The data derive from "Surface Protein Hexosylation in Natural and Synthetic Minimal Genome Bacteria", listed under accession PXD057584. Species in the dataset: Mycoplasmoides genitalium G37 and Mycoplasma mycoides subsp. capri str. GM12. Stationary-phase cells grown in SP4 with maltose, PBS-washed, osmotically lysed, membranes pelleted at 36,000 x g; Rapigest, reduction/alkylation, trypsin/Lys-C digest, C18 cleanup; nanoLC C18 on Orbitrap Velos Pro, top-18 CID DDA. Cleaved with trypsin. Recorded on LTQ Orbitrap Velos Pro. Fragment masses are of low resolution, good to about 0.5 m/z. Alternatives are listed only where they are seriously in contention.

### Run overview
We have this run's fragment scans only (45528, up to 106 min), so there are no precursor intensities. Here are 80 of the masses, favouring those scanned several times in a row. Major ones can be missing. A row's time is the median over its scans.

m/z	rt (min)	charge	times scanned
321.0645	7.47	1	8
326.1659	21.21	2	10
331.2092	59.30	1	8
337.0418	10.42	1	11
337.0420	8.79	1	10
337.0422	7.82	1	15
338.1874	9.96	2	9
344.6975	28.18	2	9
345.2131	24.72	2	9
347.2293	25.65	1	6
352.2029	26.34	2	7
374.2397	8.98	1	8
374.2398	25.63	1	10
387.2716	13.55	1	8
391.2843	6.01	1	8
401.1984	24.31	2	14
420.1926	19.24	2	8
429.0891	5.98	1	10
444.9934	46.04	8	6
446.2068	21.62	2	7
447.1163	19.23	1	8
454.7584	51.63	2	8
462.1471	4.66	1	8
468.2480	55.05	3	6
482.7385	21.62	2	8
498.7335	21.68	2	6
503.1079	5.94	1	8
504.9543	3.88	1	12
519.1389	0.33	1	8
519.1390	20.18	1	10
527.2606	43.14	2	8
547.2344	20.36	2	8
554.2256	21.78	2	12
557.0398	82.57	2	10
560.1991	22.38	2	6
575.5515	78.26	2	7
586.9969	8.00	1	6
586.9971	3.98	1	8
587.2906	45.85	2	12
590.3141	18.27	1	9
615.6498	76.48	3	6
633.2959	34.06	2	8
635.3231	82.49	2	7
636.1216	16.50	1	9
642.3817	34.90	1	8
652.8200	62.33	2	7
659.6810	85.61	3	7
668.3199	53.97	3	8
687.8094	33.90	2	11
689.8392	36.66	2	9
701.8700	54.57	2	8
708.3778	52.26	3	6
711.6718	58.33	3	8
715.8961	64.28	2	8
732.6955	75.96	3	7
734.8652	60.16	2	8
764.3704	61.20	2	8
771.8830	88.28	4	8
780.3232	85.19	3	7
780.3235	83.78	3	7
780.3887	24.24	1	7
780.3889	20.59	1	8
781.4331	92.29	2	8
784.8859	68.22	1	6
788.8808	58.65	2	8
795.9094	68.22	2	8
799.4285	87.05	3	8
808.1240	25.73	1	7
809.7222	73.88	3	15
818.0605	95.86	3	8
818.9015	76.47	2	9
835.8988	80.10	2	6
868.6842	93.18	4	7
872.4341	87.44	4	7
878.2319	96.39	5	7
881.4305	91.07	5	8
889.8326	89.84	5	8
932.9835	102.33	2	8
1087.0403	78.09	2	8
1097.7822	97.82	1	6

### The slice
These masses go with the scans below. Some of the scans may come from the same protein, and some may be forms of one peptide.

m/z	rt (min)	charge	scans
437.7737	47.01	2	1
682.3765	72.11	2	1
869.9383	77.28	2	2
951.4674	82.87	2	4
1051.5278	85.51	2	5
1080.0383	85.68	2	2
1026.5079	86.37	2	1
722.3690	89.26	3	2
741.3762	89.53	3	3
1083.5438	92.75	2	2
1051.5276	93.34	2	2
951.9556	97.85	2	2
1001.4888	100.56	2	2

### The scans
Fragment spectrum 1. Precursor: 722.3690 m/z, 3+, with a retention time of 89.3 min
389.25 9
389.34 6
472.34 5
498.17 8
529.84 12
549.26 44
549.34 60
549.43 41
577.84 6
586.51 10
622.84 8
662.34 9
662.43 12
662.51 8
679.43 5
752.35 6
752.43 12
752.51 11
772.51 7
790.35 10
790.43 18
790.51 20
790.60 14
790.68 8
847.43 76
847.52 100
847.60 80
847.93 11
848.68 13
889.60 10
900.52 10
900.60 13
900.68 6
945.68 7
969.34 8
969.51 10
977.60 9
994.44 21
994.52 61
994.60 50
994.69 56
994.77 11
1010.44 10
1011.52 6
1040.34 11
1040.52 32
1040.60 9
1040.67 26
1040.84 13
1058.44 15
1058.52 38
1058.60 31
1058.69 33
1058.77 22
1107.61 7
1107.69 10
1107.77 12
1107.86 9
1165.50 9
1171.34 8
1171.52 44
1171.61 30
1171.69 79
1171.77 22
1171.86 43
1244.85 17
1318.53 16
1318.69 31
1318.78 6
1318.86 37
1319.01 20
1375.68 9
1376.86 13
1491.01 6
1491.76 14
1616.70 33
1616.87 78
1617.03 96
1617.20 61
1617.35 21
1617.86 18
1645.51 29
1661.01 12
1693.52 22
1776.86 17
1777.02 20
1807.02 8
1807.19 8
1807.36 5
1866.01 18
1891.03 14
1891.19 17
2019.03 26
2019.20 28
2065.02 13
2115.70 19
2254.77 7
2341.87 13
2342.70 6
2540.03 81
Peptide call: IASSIGDQQSALFGQLC[Carbamidomethyl]LEK (99%)
From: Glycerol kinase (glpK, Q6MTY7, Mycoplasma mycoides)
Assignments: y7 at 847.52 | b16 at 1617.03 | b12 at 1171.69 | y8 at 994.52 | y4 at 549.34 | b11 at 1058.52 | b13 at 1318.86 | b19 at 2019.20 | b11-H2O at 1040.67 | b17 at 1777.02 | y6 at 790.51 | y12-NH3 at 1376.86 | b9 at 900.60 | b15^2 or y13-H2O^2 at 752.43 | b11^2 at 529.84 | y9 at 1107.77 | y5 at 662.43 | b12^2 at 586.51 | b10-H2O at 969.51 | b19^2 at 1010.44 | y3 at 389.25 | b14 at 1375.68 | y8-NH3 at 977.60 | y8^2 at 498.17 | y16 at 1807.19 | b18^2 at 945.68 | b5 at 472.34 | b14-H2O^2 at 679.43

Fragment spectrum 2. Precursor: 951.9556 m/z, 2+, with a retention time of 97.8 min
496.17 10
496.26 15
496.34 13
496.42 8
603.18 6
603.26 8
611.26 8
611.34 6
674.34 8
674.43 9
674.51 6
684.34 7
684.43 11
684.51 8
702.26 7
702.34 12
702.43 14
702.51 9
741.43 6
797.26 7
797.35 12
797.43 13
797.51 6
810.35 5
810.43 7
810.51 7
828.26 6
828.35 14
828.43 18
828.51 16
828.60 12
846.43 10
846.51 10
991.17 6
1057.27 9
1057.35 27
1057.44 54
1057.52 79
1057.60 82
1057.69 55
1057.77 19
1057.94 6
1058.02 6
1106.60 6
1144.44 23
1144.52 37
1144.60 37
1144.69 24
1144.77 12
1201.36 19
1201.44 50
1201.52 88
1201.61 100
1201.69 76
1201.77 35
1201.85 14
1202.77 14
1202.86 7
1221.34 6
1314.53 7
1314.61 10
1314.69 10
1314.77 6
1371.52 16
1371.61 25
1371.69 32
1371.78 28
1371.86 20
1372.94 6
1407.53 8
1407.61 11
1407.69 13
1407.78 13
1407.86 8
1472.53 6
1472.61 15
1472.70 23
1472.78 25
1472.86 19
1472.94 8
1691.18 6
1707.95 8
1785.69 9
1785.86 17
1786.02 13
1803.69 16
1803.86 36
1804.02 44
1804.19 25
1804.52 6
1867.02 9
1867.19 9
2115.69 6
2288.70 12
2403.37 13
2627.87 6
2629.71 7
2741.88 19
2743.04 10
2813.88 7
Peptide call: VPSFTGLGSPYWDSFSR (99%)
From: Glycerol kinase (glpK, Q6MTY7, Mycoplasma mycoides)
Assignments: y10 at 1201.61 | y8 at 1057.60 | y16 at 1804.02 | y9 at 1144.60 | y12 at 1371.69 | y13 at 1472.78 | b9-H2O at 828.43 | y16-H2O at 1785.86 | y4 at 496.26 | b7 at 702.43 | b13 at 1407.69 | y6 at 797.43 | b7-H2O at 684.43 | b9 at 846.51 | y11 at 1314.69 | a7 at 674.43 | y5 at 611.26 | y14^2 at 810.43 | b11 at 1106.60 | b8-H2O at 741.43

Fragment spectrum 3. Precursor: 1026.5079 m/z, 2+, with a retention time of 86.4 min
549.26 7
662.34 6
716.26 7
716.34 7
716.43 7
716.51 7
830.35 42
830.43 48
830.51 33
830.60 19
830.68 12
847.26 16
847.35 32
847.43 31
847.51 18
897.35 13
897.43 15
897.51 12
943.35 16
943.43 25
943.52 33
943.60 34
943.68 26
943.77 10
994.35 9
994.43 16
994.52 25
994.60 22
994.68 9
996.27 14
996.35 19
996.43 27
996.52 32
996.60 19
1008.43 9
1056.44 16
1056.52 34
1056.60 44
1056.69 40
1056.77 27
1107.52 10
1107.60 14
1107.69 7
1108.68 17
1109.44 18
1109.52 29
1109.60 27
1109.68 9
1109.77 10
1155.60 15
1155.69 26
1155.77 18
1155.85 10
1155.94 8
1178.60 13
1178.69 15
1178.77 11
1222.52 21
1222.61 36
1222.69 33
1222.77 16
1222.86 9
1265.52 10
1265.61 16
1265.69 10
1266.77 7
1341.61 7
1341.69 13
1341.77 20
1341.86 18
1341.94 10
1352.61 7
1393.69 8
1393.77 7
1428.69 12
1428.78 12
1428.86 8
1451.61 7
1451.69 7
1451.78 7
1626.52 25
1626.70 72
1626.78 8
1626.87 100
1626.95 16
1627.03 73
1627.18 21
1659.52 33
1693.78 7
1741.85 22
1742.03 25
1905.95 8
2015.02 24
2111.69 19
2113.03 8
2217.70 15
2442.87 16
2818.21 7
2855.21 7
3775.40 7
Against scan 1, the neutral mass is about 113.08 Da lighter. Shared peaks include that scan's y4, y5, y7, y8 and y9. Moved by the same mass: that scan's b19 to 1905.95 (b18 here), y16 to 1693.78 (y15 here).
Peptide call: ASSIGDQQSALFGQLC[Carbamidomethyl]LEK (90%)
From: Glycerol kinase (glpK, Q6MTY7, Mycoplasma mycoides)
Assignments: y7-NH3 at 830.43 | y7 at 847.35 | y8 at 994.52 | y11 at 1265.61 | y10 at 1178.69 | y9 at 1107.60 | y12 at 1393.69 | b18 at 1905.95 | y4 at 549.26 | y15 at 1693.78 | y5 at 662.34

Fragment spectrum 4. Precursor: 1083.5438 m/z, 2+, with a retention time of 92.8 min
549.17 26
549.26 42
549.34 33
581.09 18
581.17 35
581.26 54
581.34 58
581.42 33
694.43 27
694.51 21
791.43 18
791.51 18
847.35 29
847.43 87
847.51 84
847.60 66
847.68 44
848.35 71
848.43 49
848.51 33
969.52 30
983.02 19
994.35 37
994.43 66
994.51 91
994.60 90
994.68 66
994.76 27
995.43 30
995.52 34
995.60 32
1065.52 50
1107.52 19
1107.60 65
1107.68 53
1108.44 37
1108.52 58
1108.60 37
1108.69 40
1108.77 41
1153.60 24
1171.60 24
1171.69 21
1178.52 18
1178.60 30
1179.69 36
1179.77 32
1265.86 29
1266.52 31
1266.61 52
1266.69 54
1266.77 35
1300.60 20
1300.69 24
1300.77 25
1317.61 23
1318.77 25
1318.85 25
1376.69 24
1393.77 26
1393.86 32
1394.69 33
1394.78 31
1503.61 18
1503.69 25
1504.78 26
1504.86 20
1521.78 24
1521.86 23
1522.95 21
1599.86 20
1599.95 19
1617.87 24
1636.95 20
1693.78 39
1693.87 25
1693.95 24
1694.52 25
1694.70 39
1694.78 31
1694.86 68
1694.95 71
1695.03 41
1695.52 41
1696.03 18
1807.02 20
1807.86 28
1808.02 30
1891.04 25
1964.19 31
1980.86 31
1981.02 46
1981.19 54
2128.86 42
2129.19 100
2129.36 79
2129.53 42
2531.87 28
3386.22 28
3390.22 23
Relative to scan 1, the neutral mass is about 0.99 Da heavier. Recurring here: scan 1's b12, b13 and y4.
Peptide call: IASSIGDQQSALFGQ[Deamidated]LC[Carbamidomethyl]LEK (85%); alternatively IASSIGDQQSALFGQLC[Carbamidomethyl]LEK isolated at M+1 (10%)
The extra dalton could be deamidation or an isotope peak.
From: Glycerol kinase (glpK, Q6MTY7, Mycoplasma mycoides)
Assignments for the leading candidate: y15 at 1694.95 | y11 at 1266.69 | y4 at 549.26 | y9 at 1108.77 | y10 at 1179.69 | y8 at 995.52 | y12 at 1394.69 | y16 at 1808.02 | b10-H2O at 969.52 | b15 at 1504.78 | b13 at 1318.85 | b13-H2O at 1300.77 | b18 at 1891.04 | b12-H2O at 1153.60 | b16 at 1617.87 | y12-H2O at 1376.69 | b12 at 1171.60 | b16-H2O at 1599.86 | y6 at 791.43

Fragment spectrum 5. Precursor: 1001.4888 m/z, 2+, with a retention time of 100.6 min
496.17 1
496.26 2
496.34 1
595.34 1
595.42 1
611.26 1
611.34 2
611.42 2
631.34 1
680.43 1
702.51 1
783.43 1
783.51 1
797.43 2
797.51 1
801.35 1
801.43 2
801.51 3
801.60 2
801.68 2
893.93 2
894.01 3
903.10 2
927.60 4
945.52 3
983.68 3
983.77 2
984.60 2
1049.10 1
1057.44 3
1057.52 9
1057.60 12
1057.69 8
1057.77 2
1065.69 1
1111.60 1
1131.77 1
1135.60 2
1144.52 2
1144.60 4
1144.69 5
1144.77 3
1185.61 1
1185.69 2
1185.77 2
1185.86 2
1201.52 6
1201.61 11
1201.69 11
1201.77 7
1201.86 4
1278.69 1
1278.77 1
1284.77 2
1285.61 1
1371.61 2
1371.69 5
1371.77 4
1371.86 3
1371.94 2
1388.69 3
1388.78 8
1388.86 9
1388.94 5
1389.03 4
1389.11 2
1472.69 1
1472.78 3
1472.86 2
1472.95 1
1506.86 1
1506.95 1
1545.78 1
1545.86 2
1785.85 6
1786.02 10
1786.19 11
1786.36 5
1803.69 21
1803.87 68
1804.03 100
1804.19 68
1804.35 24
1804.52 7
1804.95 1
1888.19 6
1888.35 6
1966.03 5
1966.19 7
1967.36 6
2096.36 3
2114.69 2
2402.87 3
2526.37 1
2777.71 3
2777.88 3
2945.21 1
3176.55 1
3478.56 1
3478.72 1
Compared with scan 2, this peptide measures about 99.07 Da heavier. Recurring here: that scan's y5, y6, y8, y9, y10, y12, y13 and y16. Moved by the same mass: scan 2's b7 to 801.51 (b8 here), b9 to 945.52 (b10 here), b13 to 1506.86 (b14 here).
Peptide call: VVPSFTGLGSPYWDSFSR (90%)
From: Glycerol kinase (glpK, Q6MTY7, Mycoplasma mycoides)
Assignments: y16 at 1804.03 | y8 at 1057.60 | y10 at 1201.61 | y16-H2O at 1786.02 | y12 at 1371.69 | y9 at 1144.69 | b10-H2O at 927.60 | b10 at 945.52 | y13 at 1472.78 | b8 at 801.51 | y6 at 797.43 | y5 at 611.34 | y4 at 496.34 | b14 at 1506.86

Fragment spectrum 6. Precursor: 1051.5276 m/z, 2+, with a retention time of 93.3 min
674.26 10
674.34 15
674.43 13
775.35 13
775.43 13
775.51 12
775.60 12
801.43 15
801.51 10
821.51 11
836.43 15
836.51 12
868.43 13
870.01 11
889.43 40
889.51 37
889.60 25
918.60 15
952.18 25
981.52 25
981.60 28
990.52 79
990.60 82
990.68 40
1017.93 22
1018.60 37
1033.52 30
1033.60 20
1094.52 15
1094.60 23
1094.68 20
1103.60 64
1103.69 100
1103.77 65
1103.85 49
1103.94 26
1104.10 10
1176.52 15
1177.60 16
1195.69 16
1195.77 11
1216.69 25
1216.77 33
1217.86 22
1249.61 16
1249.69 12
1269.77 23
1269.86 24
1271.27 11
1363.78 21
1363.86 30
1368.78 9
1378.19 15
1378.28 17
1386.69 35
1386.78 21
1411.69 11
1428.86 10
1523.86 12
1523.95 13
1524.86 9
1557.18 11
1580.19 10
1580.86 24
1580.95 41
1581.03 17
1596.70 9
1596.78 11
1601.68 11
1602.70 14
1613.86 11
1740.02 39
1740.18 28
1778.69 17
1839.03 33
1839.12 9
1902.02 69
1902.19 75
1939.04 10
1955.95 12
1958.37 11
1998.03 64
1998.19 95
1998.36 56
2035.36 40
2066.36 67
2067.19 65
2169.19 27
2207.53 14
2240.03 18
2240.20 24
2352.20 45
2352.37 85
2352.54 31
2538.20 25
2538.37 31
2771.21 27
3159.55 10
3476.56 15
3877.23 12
Peptide call: VTYGTGC[Carbamidomethyl]FILTNTGEEIVK (90%)
From: Glycerol kinase (glpK, Q6MTY7, Mycoplasma mycoides)
Assignments: y10 at 1103.69 | y9 at 990.60 | y17 at 1902.19 | y14 at 1580.95 | y8 at 889.43 | b17-H2O at 1839.03 | y11 at 1216.77 | y12 at 1363.86 | b9-H2O at 981.60 | b10-H2O at 1094.60 | y11 13C at 1217.86 | b11-H2O at 1195.69 | y6 at 674.34 | y13 at 1523.95 | y7 at 775.43 | b8-H2O at 868.43 | b18 at 1955.95 | b13-NH3 at 1411.69 | y16^2 at 870.01 | b15-H2O at 1596.78 | b13 at 1428.86 | b18-NH3 at 1939.04 | y13 13C at 1524.86

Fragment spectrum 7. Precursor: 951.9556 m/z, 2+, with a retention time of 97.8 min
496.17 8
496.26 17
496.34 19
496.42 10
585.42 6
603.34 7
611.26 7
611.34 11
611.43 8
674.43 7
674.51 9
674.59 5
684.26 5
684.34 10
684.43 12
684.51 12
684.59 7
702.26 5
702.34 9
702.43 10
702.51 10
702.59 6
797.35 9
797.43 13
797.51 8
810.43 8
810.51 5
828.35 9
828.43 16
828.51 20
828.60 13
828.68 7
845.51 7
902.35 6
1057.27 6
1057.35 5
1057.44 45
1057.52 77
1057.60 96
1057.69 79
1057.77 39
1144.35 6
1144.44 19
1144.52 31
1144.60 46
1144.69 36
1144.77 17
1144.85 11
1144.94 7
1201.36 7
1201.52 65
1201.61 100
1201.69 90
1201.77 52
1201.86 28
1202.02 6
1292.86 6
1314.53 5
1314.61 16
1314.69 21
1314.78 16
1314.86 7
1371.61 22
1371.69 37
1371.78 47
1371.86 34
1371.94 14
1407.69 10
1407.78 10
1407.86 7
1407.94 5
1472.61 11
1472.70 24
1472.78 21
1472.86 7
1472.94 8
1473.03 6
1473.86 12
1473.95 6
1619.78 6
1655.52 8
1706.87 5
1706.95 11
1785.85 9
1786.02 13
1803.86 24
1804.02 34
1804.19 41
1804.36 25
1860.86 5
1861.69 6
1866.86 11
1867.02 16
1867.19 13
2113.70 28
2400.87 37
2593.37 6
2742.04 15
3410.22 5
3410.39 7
Same precursor as scan 2 and at about the same time. Recurring here: scan 2's y8, y9, y10, y11, y12, y13, y14^2 and y16.
Peptide call: VPSFTGLGSPYWDSFSR (90%)
From: Glycerol kinase (glpK, Q6MTY7, Mycoplasma mycoides)
Assignments: y10 at 1201.61 | y8 at 1057.60 | y12 at 1371.78 | y9 at 1144.60 | y16 at 1804.19 | y13 at 1472.70 | y11 at 1314.69 | b9-H2O at 828.51 | y4 at 496.34 | y16-H2O at 1786.02 | y6 at 797.43 | b7-H2O at 684.51 | y15 at 1706.95 | y5 at 611.34 | b13 at 1407.78 | b7 at 702.43 | a7 at 674.51 | y14^2 at 810.43 | b12 at 1292.86 | y16^2 at 902.35 | y14 at 1619.78

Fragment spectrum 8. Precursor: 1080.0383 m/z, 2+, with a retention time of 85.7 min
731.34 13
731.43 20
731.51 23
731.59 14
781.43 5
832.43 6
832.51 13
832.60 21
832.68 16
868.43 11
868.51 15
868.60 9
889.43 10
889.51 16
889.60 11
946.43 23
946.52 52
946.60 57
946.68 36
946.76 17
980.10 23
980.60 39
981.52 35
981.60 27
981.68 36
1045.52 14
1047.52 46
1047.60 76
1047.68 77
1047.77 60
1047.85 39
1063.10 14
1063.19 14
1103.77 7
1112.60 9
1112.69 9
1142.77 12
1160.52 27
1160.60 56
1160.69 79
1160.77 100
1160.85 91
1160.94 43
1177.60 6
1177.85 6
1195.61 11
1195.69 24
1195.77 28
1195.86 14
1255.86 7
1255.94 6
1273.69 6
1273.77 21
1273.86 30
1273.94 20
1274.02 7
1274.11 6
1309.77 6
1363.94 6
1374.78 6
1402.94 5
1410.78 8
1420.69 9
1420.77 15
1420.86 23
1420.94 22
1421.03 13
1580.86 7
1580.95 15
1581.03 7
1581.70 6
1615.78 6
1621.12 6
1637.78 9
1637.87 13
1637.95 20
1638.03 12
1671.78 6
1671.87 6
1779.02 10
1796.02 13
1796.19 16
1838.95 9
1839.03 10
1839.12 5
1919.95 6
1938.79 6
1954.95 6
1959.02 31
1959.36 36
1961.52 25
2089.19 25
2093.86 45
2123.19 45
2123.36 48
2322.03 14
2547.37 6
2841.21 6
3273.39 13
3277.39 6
Against scan 6, this peptide measures about 57.02 Da heavier. Shifted by that mass: scan 6's y6 to 731.51, y7 to 832.60, y8 to 946.60, y9 to 1047.68, y10 to 1160.77.
Peptide call: VTYGTGC[Carbamidomethyl]FILTNTGE[Carbamidomethyl]EIVK (55%); alternatively VTYGTGC[Carbamidomethyl]FILTNTGEE[Carbamidomethyl]IVK (15%)
The fragments leave the site open.
From: Glycerol kinase (glpK, Q6MTY7, Mycoplasma mycoides), if the peptide is right
Assignments for the leading candidate: y10 at 1160.77 | y9 at 1047.68 | y8 at 946.60 | y17 at 1959.36 | y11 at 1273.86 | b11-H2O at 1195.77 | y17^2 at 980.10 | y12 at 1420.86 | y6 at 731.51 | y7 at 832.60 | y14 at 1637.95 | y16 at 1796.19 | y13 at 1580.95 | b8-H2O at 868.51 | y10-H2O at 1142.77 | y16-H2O^2 at 889.60 | y16-NH3 at 1779.02 | b10 at 1112.69 | b13-H2O at 1410.78 | y11-H2O at 1255.86 | b15 at 1671.87 | b12-H2O at 1309.77 | y14-NH3 at 1621.12 | y12-H2O at 1402.94

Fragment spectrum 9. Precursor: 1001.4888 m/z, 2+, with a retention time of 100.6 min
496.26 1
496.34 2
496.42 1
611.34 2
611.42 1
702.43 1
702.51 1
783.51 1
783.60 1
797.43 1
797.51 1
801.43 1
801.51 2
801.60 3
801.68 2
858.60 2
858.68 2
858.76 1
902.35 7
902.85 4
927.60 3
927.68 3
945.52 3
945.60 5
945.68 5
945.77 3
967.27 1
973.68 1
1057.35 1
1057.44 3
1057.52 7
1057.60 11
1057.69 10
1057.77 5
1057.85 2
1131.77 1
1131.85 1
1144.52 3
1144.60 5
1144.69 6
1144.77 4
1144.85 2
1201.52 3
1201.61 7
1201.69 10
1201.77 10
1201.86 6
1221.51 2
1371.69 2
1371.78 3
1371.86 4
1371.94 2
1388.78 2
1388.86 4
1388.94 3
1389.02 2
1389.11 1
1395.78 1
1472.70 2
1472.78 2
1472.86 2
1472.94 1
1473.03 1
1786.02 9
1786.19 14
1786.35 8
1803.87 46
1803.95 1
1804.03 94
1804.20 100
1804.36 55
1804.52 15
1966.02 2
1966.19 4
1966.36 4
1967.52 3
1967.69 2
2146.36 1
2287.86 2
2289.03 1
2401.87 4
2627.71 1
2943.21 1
Same precursor as scan 5 and at about the same time. Shared peaks include scan 5's y5, y6, y8, y9, y10, y12, y13 and y16.
Peptide call: VVPSFTGLGSPYWDSFSR (90%)
From: Glycerol kinase (glpK, Q6MTY7, Mycoplasma mycoides)
Assignments: y16 at 1804.20 | y16-H2O at 1786.19 | y8 at 1057.60 | y10 at 1201.69 | y9 at 1144.69 | b10 at 945.68 | y16^2 at 902.85 | y12 at 1371.86 | b10-H2O at 927.68 | b8 at 801.60 | b9 at 858.60 | y13 at 1472.78 | y5 at 611.42 | y4 at 496.42 | y6 at 797.51

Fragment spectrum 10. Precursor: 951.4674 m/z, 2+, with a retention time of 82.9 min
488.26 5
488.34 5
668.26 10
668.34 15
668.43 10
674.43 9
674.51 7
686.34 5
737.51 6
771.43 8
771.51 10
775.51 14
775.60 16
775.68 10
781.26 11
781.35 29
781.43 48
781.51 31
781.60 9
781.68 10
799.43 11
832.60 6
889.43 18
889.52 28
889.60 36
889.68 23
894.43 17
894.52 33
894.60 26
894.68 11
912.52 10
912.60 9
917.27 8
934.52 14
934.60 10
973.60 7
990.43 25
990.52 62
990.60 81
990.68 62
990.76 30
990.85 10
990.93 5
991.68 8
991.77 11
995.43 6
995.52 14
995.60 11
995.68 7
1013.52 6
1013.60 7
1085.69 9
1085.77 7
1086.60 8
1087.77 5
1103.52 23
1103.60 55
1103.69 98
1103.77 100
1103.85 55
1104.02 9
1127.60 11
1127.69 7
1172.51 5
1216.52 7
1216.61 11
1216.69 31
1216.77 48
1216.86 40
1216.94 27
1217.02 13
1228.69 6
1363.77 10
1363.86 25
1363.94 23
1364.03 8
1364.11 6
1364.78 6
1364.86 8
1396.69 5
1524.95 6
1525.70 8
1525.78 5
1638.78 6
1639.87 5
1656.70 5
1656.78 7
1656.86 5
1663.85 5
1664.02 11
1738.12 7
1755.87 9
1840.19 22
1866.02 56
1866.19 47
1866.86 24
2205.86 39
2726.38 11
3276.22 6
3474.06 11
Relative to scan 6, the neutral mass is about 200.12 Da lighter. Recurring here: scan 6's y6, y7, y8, y9, y10, y11 and y12. Moved by the same mass: that scan's b13 to 1228.69 (b11 here), b18 to 1755.87 (b16 here).
Peptide call: YGTGC[Carbamidomethyl]FILTNTGEEIVK (99%)
From: Glycerol kinase (glpK, Q6MTY7, Mycoplasma mycoides)
Assignments: y10 at 1103.77 | y9 at 990.60 | y11 at 1216.77 | b7-H2O at 781.43 | y8 at 889.60 | b8-H2O at 894.52 | y12 at 1363.86 | y7 at 775.60 | b6-H2O at 668.34 | b9-H2O at 995.52 | b7 at 799.43 | y15-H2O at 1664.02 | b10 at 1127.60 | b8 at 912.52 | a7 at 771.51 | y6 at 674.43 | b16 at 1755.87 | y10-H2O at 1085.69 | b14-H2O at 1525.70 | b16-H2O at 1738.12 | y9-NH3 at 973.60 | b15 at 1656.78 | b9 at 1013.60 | b11 at 1228.69 | y15-H2O^2 at 832.60 | b15-H2O at 1638.78 | b6 at 686.34 | y4 at 488.34 | b13-H2O at 1396.69

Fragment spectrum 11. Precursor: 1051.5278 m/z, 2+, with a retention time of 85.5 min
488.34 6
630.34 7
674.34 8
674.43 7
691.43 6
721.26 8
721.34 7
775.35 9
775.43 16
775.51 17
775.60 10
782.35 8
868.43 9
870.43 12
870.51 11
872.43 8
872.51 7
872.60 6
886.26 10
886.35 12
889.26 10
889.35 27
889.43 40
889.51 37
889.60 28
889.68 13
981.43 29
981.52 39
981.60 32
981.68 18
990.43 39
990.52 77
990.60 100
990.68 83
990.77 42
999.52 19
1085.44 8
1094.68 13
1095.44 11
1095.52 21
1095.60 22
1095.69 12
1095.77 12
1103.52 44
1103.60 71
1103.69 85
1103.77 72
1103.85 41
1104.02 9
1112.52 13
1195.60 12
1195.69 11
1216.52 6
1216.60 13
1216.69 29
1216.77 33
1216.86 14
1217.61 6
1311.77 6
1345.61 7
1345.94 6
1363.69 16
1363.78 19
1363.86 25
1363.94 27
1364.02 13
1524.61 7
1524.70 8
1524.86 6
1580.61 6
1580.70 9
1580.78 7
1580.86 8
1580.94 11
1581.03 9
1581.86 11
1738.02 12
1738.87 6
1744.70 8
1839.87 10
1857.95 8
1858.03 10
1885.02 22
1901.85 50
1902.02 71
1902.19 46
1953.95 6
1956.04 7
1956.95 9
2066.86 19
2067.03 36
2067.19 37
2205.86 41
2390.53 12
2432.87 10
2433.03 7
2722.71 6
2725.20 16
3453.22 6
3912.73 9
Same precursor as scan 6, but 8 min earlier. The peaks in common include scan 6's y8, y9, y10, y11, y12, y14, y16^2 and y17.
Peptide call: VTYGTGC[Carbamidomethyl]FILTNTGEEIVK (99%)
From: Glycerol kinase (glpK, Q6MTY7, Mycoplasma mycoides)
Assignments: y9 at 990.60 | y10 at 1103.69 | y17 at 1902.02 | y8 at 889.43 | b9-H2O at 981.52 | y11 at 1216.77 | y12 at 1363.94 | y17-NH3 at 1885.02 | b9 at 999.52 | y7 at 775.51 | b10-H2O at 1094.68 | b10 at 1112.52 | y16^2 at 870.43 | b8 at 886.35 | b11-H2O at 1195.60 | y14 at 1580.94 | b17-NH3 at 1839.87 | b18 13C at 1956.95 | b8-H2O at 868.43 | y8-NH3 at 872.43 | y6 at 674.34 | b7-H2O at 721.26 | b18 at 1956.04 | y12-H2O at 1345.61 | y4 at 488.34

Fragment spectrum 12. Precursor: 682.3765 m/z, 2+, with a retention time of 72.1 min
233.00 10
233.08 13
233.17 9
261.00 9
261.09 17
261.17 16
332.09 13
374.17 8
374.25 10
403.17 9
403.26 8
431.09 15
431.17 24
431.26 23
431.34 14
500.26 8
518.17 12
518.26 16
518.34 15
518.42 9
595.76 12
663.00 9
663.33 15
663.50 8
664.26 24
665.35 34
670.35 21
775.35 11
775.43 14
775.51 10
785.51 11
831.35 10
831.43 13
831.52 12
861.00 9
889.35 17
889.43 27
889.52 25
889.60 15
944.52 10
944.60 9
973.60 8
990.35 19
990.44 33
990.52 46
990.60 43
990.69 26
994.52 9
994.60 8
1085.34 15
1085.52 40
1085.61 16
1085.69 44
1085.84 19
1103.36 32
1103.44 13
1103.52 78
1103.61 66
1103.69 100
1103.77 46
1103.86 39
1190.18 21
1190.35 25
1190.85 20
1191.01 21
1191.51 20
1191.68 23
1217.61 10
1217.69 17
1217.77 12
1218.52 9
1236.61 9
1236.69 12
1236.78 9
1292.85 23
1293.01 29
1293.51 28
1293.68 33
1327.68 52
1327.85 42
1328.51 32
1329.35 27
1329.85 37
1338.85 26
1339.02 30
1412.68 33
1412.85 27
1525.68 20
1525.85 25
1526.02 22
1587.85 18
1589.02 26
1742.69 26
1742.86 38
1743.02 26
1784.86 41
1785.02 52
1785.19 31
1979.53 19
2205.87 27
Relative to scan 10, the neutral mass is about 538.18 Da lighter. Shared peaks include that scan's y7, y8, y9 and y10. Moved by the same mass: scan 10's b7 to 261.09 (b2 here), b8 to 374.25 (b3 here), b16 to 1217.69 (b11 here).
Peptide call: FILTNTGEEIVK (60%)
From: Glycerol kinase (glpK, Q6MTY7, Mycoplasma mycoides), if the peptide is right
Assignments: y10 at 1103.69 | y9 at 990.52 | y8 at 889.43 | b2 at 261.09 | b11 at 1217.69 | y10-H2O at 1085.61 | y7 at 775.43 | a2 at 233.08 | b3 at 374.25 | y9-NH3 at 973.60

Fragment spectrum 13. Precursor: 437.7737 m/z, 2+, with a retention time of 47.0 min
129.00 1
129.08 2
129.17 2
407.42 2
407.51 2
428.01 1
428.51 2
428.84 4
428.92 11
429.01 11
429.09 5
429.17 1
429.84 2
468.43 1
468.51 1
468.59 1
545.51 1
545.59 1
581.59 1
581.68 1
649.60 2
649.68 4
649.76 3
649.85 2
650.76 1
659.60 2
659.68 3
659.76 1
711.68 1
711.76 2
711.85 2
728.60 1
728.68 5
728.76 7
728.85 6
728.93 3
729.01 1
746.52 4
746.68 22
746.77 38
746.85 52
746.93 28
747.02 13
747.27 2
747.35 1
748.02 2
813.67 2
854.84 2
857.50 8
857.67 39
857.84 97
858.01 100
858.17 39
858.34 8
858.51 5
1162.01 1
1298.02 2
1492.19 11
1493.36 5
Peptide call: KPIEIFK (90%)
From: Glycerol kinase (glpK, Q6MTY7, Mycoplasma mycoides)
Assignments: y6 at 746.85 | p-H2O^2 at 428.92 | y5 at 649.68 | y3 at 407.42 | b6-NH3 at 711.76 | b4 at 468.59 | b5 at 581.68

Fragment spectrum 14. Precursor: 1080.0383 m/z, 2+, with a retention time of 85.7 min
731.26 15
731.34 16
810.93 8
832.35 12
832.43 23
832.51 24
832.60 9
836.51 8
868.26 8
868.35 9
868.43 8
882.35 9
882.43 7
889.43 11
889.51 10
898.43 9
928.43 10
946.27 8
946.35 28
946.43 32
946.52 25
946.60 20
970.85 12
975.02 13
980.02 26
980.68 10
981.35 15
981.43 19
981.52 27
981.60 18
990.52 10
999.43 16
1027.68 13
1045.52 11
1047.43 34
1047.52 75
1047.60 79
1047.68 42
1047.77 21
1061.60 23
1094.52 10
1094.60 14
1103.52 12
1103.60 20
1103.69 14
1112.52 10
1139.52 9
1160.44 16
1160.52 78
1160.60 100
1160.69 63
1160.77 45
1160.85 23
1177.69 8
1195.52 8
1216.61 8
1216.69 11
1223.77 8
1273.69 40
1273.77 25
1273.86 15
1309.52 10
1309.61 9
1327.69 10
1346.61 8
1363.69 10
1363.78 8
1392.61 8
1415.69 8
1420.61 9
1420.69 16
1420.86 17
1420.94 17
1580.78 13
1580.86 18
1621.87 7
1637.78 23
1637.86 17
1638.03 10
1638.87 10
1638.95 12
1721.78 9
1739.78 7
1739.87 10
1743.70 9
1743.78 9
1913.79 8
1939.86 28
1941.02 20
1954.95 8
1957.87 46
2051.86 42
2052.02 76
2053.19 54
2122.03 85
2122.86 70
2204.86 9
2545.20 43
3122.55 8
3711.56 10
Peptide call: VTYGTGC[Carbamidomethyl]FILTNTGE[Carbamidomethyl]EIVK (40%); alternatively VTYGTGC[Carbamidomethyl]FILTNTGEE[Carbamidomethyl]IVK (25%)
The fragments leave the site open.
From: Glycerol kinase (glpK, Q6MTY7, Mycoplasma mycoides), if the peptide is right
Assignments for the leading candidate: y10 at 1160.60 | y9 at 1047.60 | y11 at 1273.69 | y8 at 946.43 | b9-H2O at 981.52 | y17^2 at 980.02 | y7 at 832.51 | y14 at 1637.78 | y13 at 1580.86 | y12 at 1420.86 | y6 at 731.34 | b9 at 999.43 | b10-H2O at 1094.60 | y16-H2O^2 at 889.43 | y8-H2O at 928.43 | b10 at 1112.52 | b12 at 1327.69 | y15-NH3 at 1721.78 | b12-H2O at 1309.61 | b8-H2O at 868.35 | y16^2 at 898.43 | b11-H2O at 1195.52 | b17 at 1913.79

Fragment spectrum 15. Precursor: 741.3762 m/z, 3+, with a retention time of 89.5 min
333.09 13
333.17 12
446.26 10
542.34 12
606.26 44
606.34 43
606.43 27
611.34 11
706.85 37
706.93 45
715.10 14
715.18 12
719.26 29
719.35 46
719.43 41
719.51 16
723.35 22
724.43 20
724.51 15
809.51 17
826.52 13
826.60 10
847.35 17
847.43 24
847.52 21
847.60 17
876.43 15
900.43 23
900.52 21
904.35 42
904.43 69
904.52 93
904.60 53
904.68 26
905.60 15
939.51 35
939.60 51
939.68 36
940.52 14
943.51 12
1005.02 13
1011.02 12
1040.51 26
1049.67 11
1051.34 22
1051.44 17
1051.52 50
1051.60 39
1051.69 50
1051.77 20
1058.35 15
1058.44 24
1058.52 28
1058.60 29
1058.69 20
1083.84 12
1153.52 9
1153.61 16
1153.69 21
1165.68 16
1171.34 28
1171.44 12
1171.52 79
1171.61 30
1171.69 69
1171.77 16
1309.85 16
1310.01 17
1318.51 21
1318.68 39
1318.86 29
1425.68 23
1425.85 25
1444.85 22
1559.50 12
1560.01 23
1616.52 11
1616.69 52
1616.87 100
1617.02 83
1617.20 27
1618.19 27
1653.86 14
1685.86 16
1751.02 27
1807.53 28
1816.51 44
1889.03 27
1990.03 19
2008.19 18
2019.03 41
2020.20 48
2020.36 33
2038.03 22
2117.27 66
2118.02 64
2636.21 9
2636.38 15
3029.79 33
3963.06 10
Against scan 1, the neutral mass is about 57.02 Da heavier. The peaks in common include scan 1's b9, b11, b12, b13 and b16. Moved by the same mass: scan 1's y3 to 446.26, y4 to 606.26, y5 to 719.35, y6 to 847.43, y7 to 904.52.
Peptide call: IASSIGDQQSALFGQLC[Carbamidomethyl]LE[Carbamidomethyl]K (70%)
From: Glycerol kinase (glpK, Q6MTY7, Mycoplasma mycoides), if the peptide is right
Assignments: b16 at 1616.87 | y7 at 904.52 | b12 at 1171.52 | y8 at 1051.69 | y5 at 719.35 | y4 at 606.26 | b13 at 1318.68 | b11 at 1058.60 | y15 at 1751.02 | b11-H2O at 1040.51 | y6 at 847.43 | b9 at 900.43 | y18 at 2038.03 | b12-H2O at 1153.69 | y2 at 333.09 | y3 at 446.26

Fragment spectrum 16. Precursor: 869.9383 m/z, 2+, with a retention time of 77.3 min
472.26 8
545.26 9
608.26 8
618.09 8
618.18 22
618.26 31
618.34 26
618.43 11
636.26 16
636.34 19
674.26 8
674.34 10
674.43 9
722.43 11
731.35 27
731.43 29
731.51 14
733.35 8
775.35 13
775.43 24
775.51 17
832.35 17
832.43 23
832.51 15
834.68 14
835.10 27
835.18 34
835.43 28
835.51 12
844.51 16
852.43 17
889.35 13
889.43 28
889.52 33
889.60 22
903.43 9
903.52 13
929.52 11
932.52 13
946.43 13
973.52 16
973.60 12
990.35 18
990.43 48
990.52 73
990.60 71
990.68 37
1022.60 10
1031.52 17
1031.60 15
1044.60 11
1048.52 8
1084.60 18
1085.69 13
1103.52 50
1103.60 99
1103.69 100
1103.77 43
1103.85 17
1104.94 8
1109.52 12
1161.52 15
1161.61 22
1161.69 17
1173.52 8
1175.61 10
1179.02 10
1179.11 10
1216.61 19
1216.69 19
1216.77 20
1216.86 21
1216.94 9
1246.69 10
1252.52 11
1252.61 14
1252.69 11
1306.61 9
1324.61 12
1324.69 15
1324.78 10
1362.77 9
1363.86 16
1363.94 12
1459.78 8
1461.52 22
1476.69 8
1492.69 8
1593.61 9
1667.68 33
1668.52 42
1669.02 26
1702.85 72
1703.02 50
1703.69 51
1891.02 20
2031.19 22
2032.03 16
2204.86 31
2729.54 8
Relative to scan 10, this peptide measures about 163.06 Da lighter. Shared peaks include scan 10's y6, y7, y8, y9, y10, y11 and y12. Shifted by that mass: that scan's b7 to 636.34 (b6 here).
Peptide call: GTGC[Carbamidomethyl]FILTNTGEEIVK (90%)
From: Glycerol kinase (glpK, Q6MTY7, Mycoplasma mycoides)
Assignments: y10 at 1103.69 | y9 at 990.52 | y8 at 889.52 | b6-H2O at 618.26 | b7-H2O at 731.43 | y7 at 775.43 | b8-H2O at 832.43 | y11 at 1216.86 | b6 at 636.34 | y9-NH3 at 973.52 | y12 at 1363.86 | b9-H2O at 946.43 | y6 at 674.34 | b10-NH3 at 1048.52 | b14-NH3 at 1476.69 | a6 at 608.26

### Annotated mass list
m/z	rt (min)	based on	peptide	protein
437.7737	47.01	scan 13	KPIEIFK	glpK
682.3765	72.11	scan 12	FILTNTGEEIVK (uncertain)	glpK, if the peptide is right
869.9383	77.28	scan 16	GTGC[Carbamidomethyl]FILTNTGEEIVK	glpK
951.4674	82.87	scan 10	YGTGC[Carbamidomethyl]FILTNTGEEIVK	glpK
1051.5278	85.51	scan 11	VTYGTGC[Carbamidomethyl]FILTNTGEEIVK	glpK
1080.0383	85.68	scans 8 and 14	VTYGTGC[Carbamidomethyl]FILTNTGE[Carbamidomethyl]EIVK (uncertain)	glpK, if the peptide is right
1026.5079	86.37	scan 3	ASSIGDQQSALFGQLC[Carbamidomethyl]LEK	glpK
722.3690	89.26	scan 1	IASSIGDQQSALFGQLC[Carbamidomethyl]LEK	glpK
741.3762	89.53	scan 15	IASSIGDQQSALFGQLC[Carbamidomethyl]LE[Carbamidomethyl]K (uncertain)	glpK, if the peptide is right
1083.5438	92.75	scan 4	IASSIGDQQSALFGQ[Deamidated]LC[Carbamidomethyl]LEK	glpK
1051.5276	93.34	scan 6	VTYGTGC[Carbamidomethyl]FILTNTGEEIVK	glpK
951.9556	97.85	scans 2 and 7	VPSFTGLGSPYWDSFSR	glpK
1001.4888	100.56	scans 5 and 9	VVPSFTGLGSPYWDSFSR	glpK

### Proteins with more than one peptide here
- Scans 1, 2, 3, 4, 5, 6, 7, 9, 10, 11, 13 and 16: 8 peptides of Glycerol kinase (glpK, Q6MTY7, Mycoplasma mycoides). These scans cover residues 243-262, 267-285, 348-365 and 405-411 of its 505 residues. Scans 8, 12, 14 and 15 may belong here too.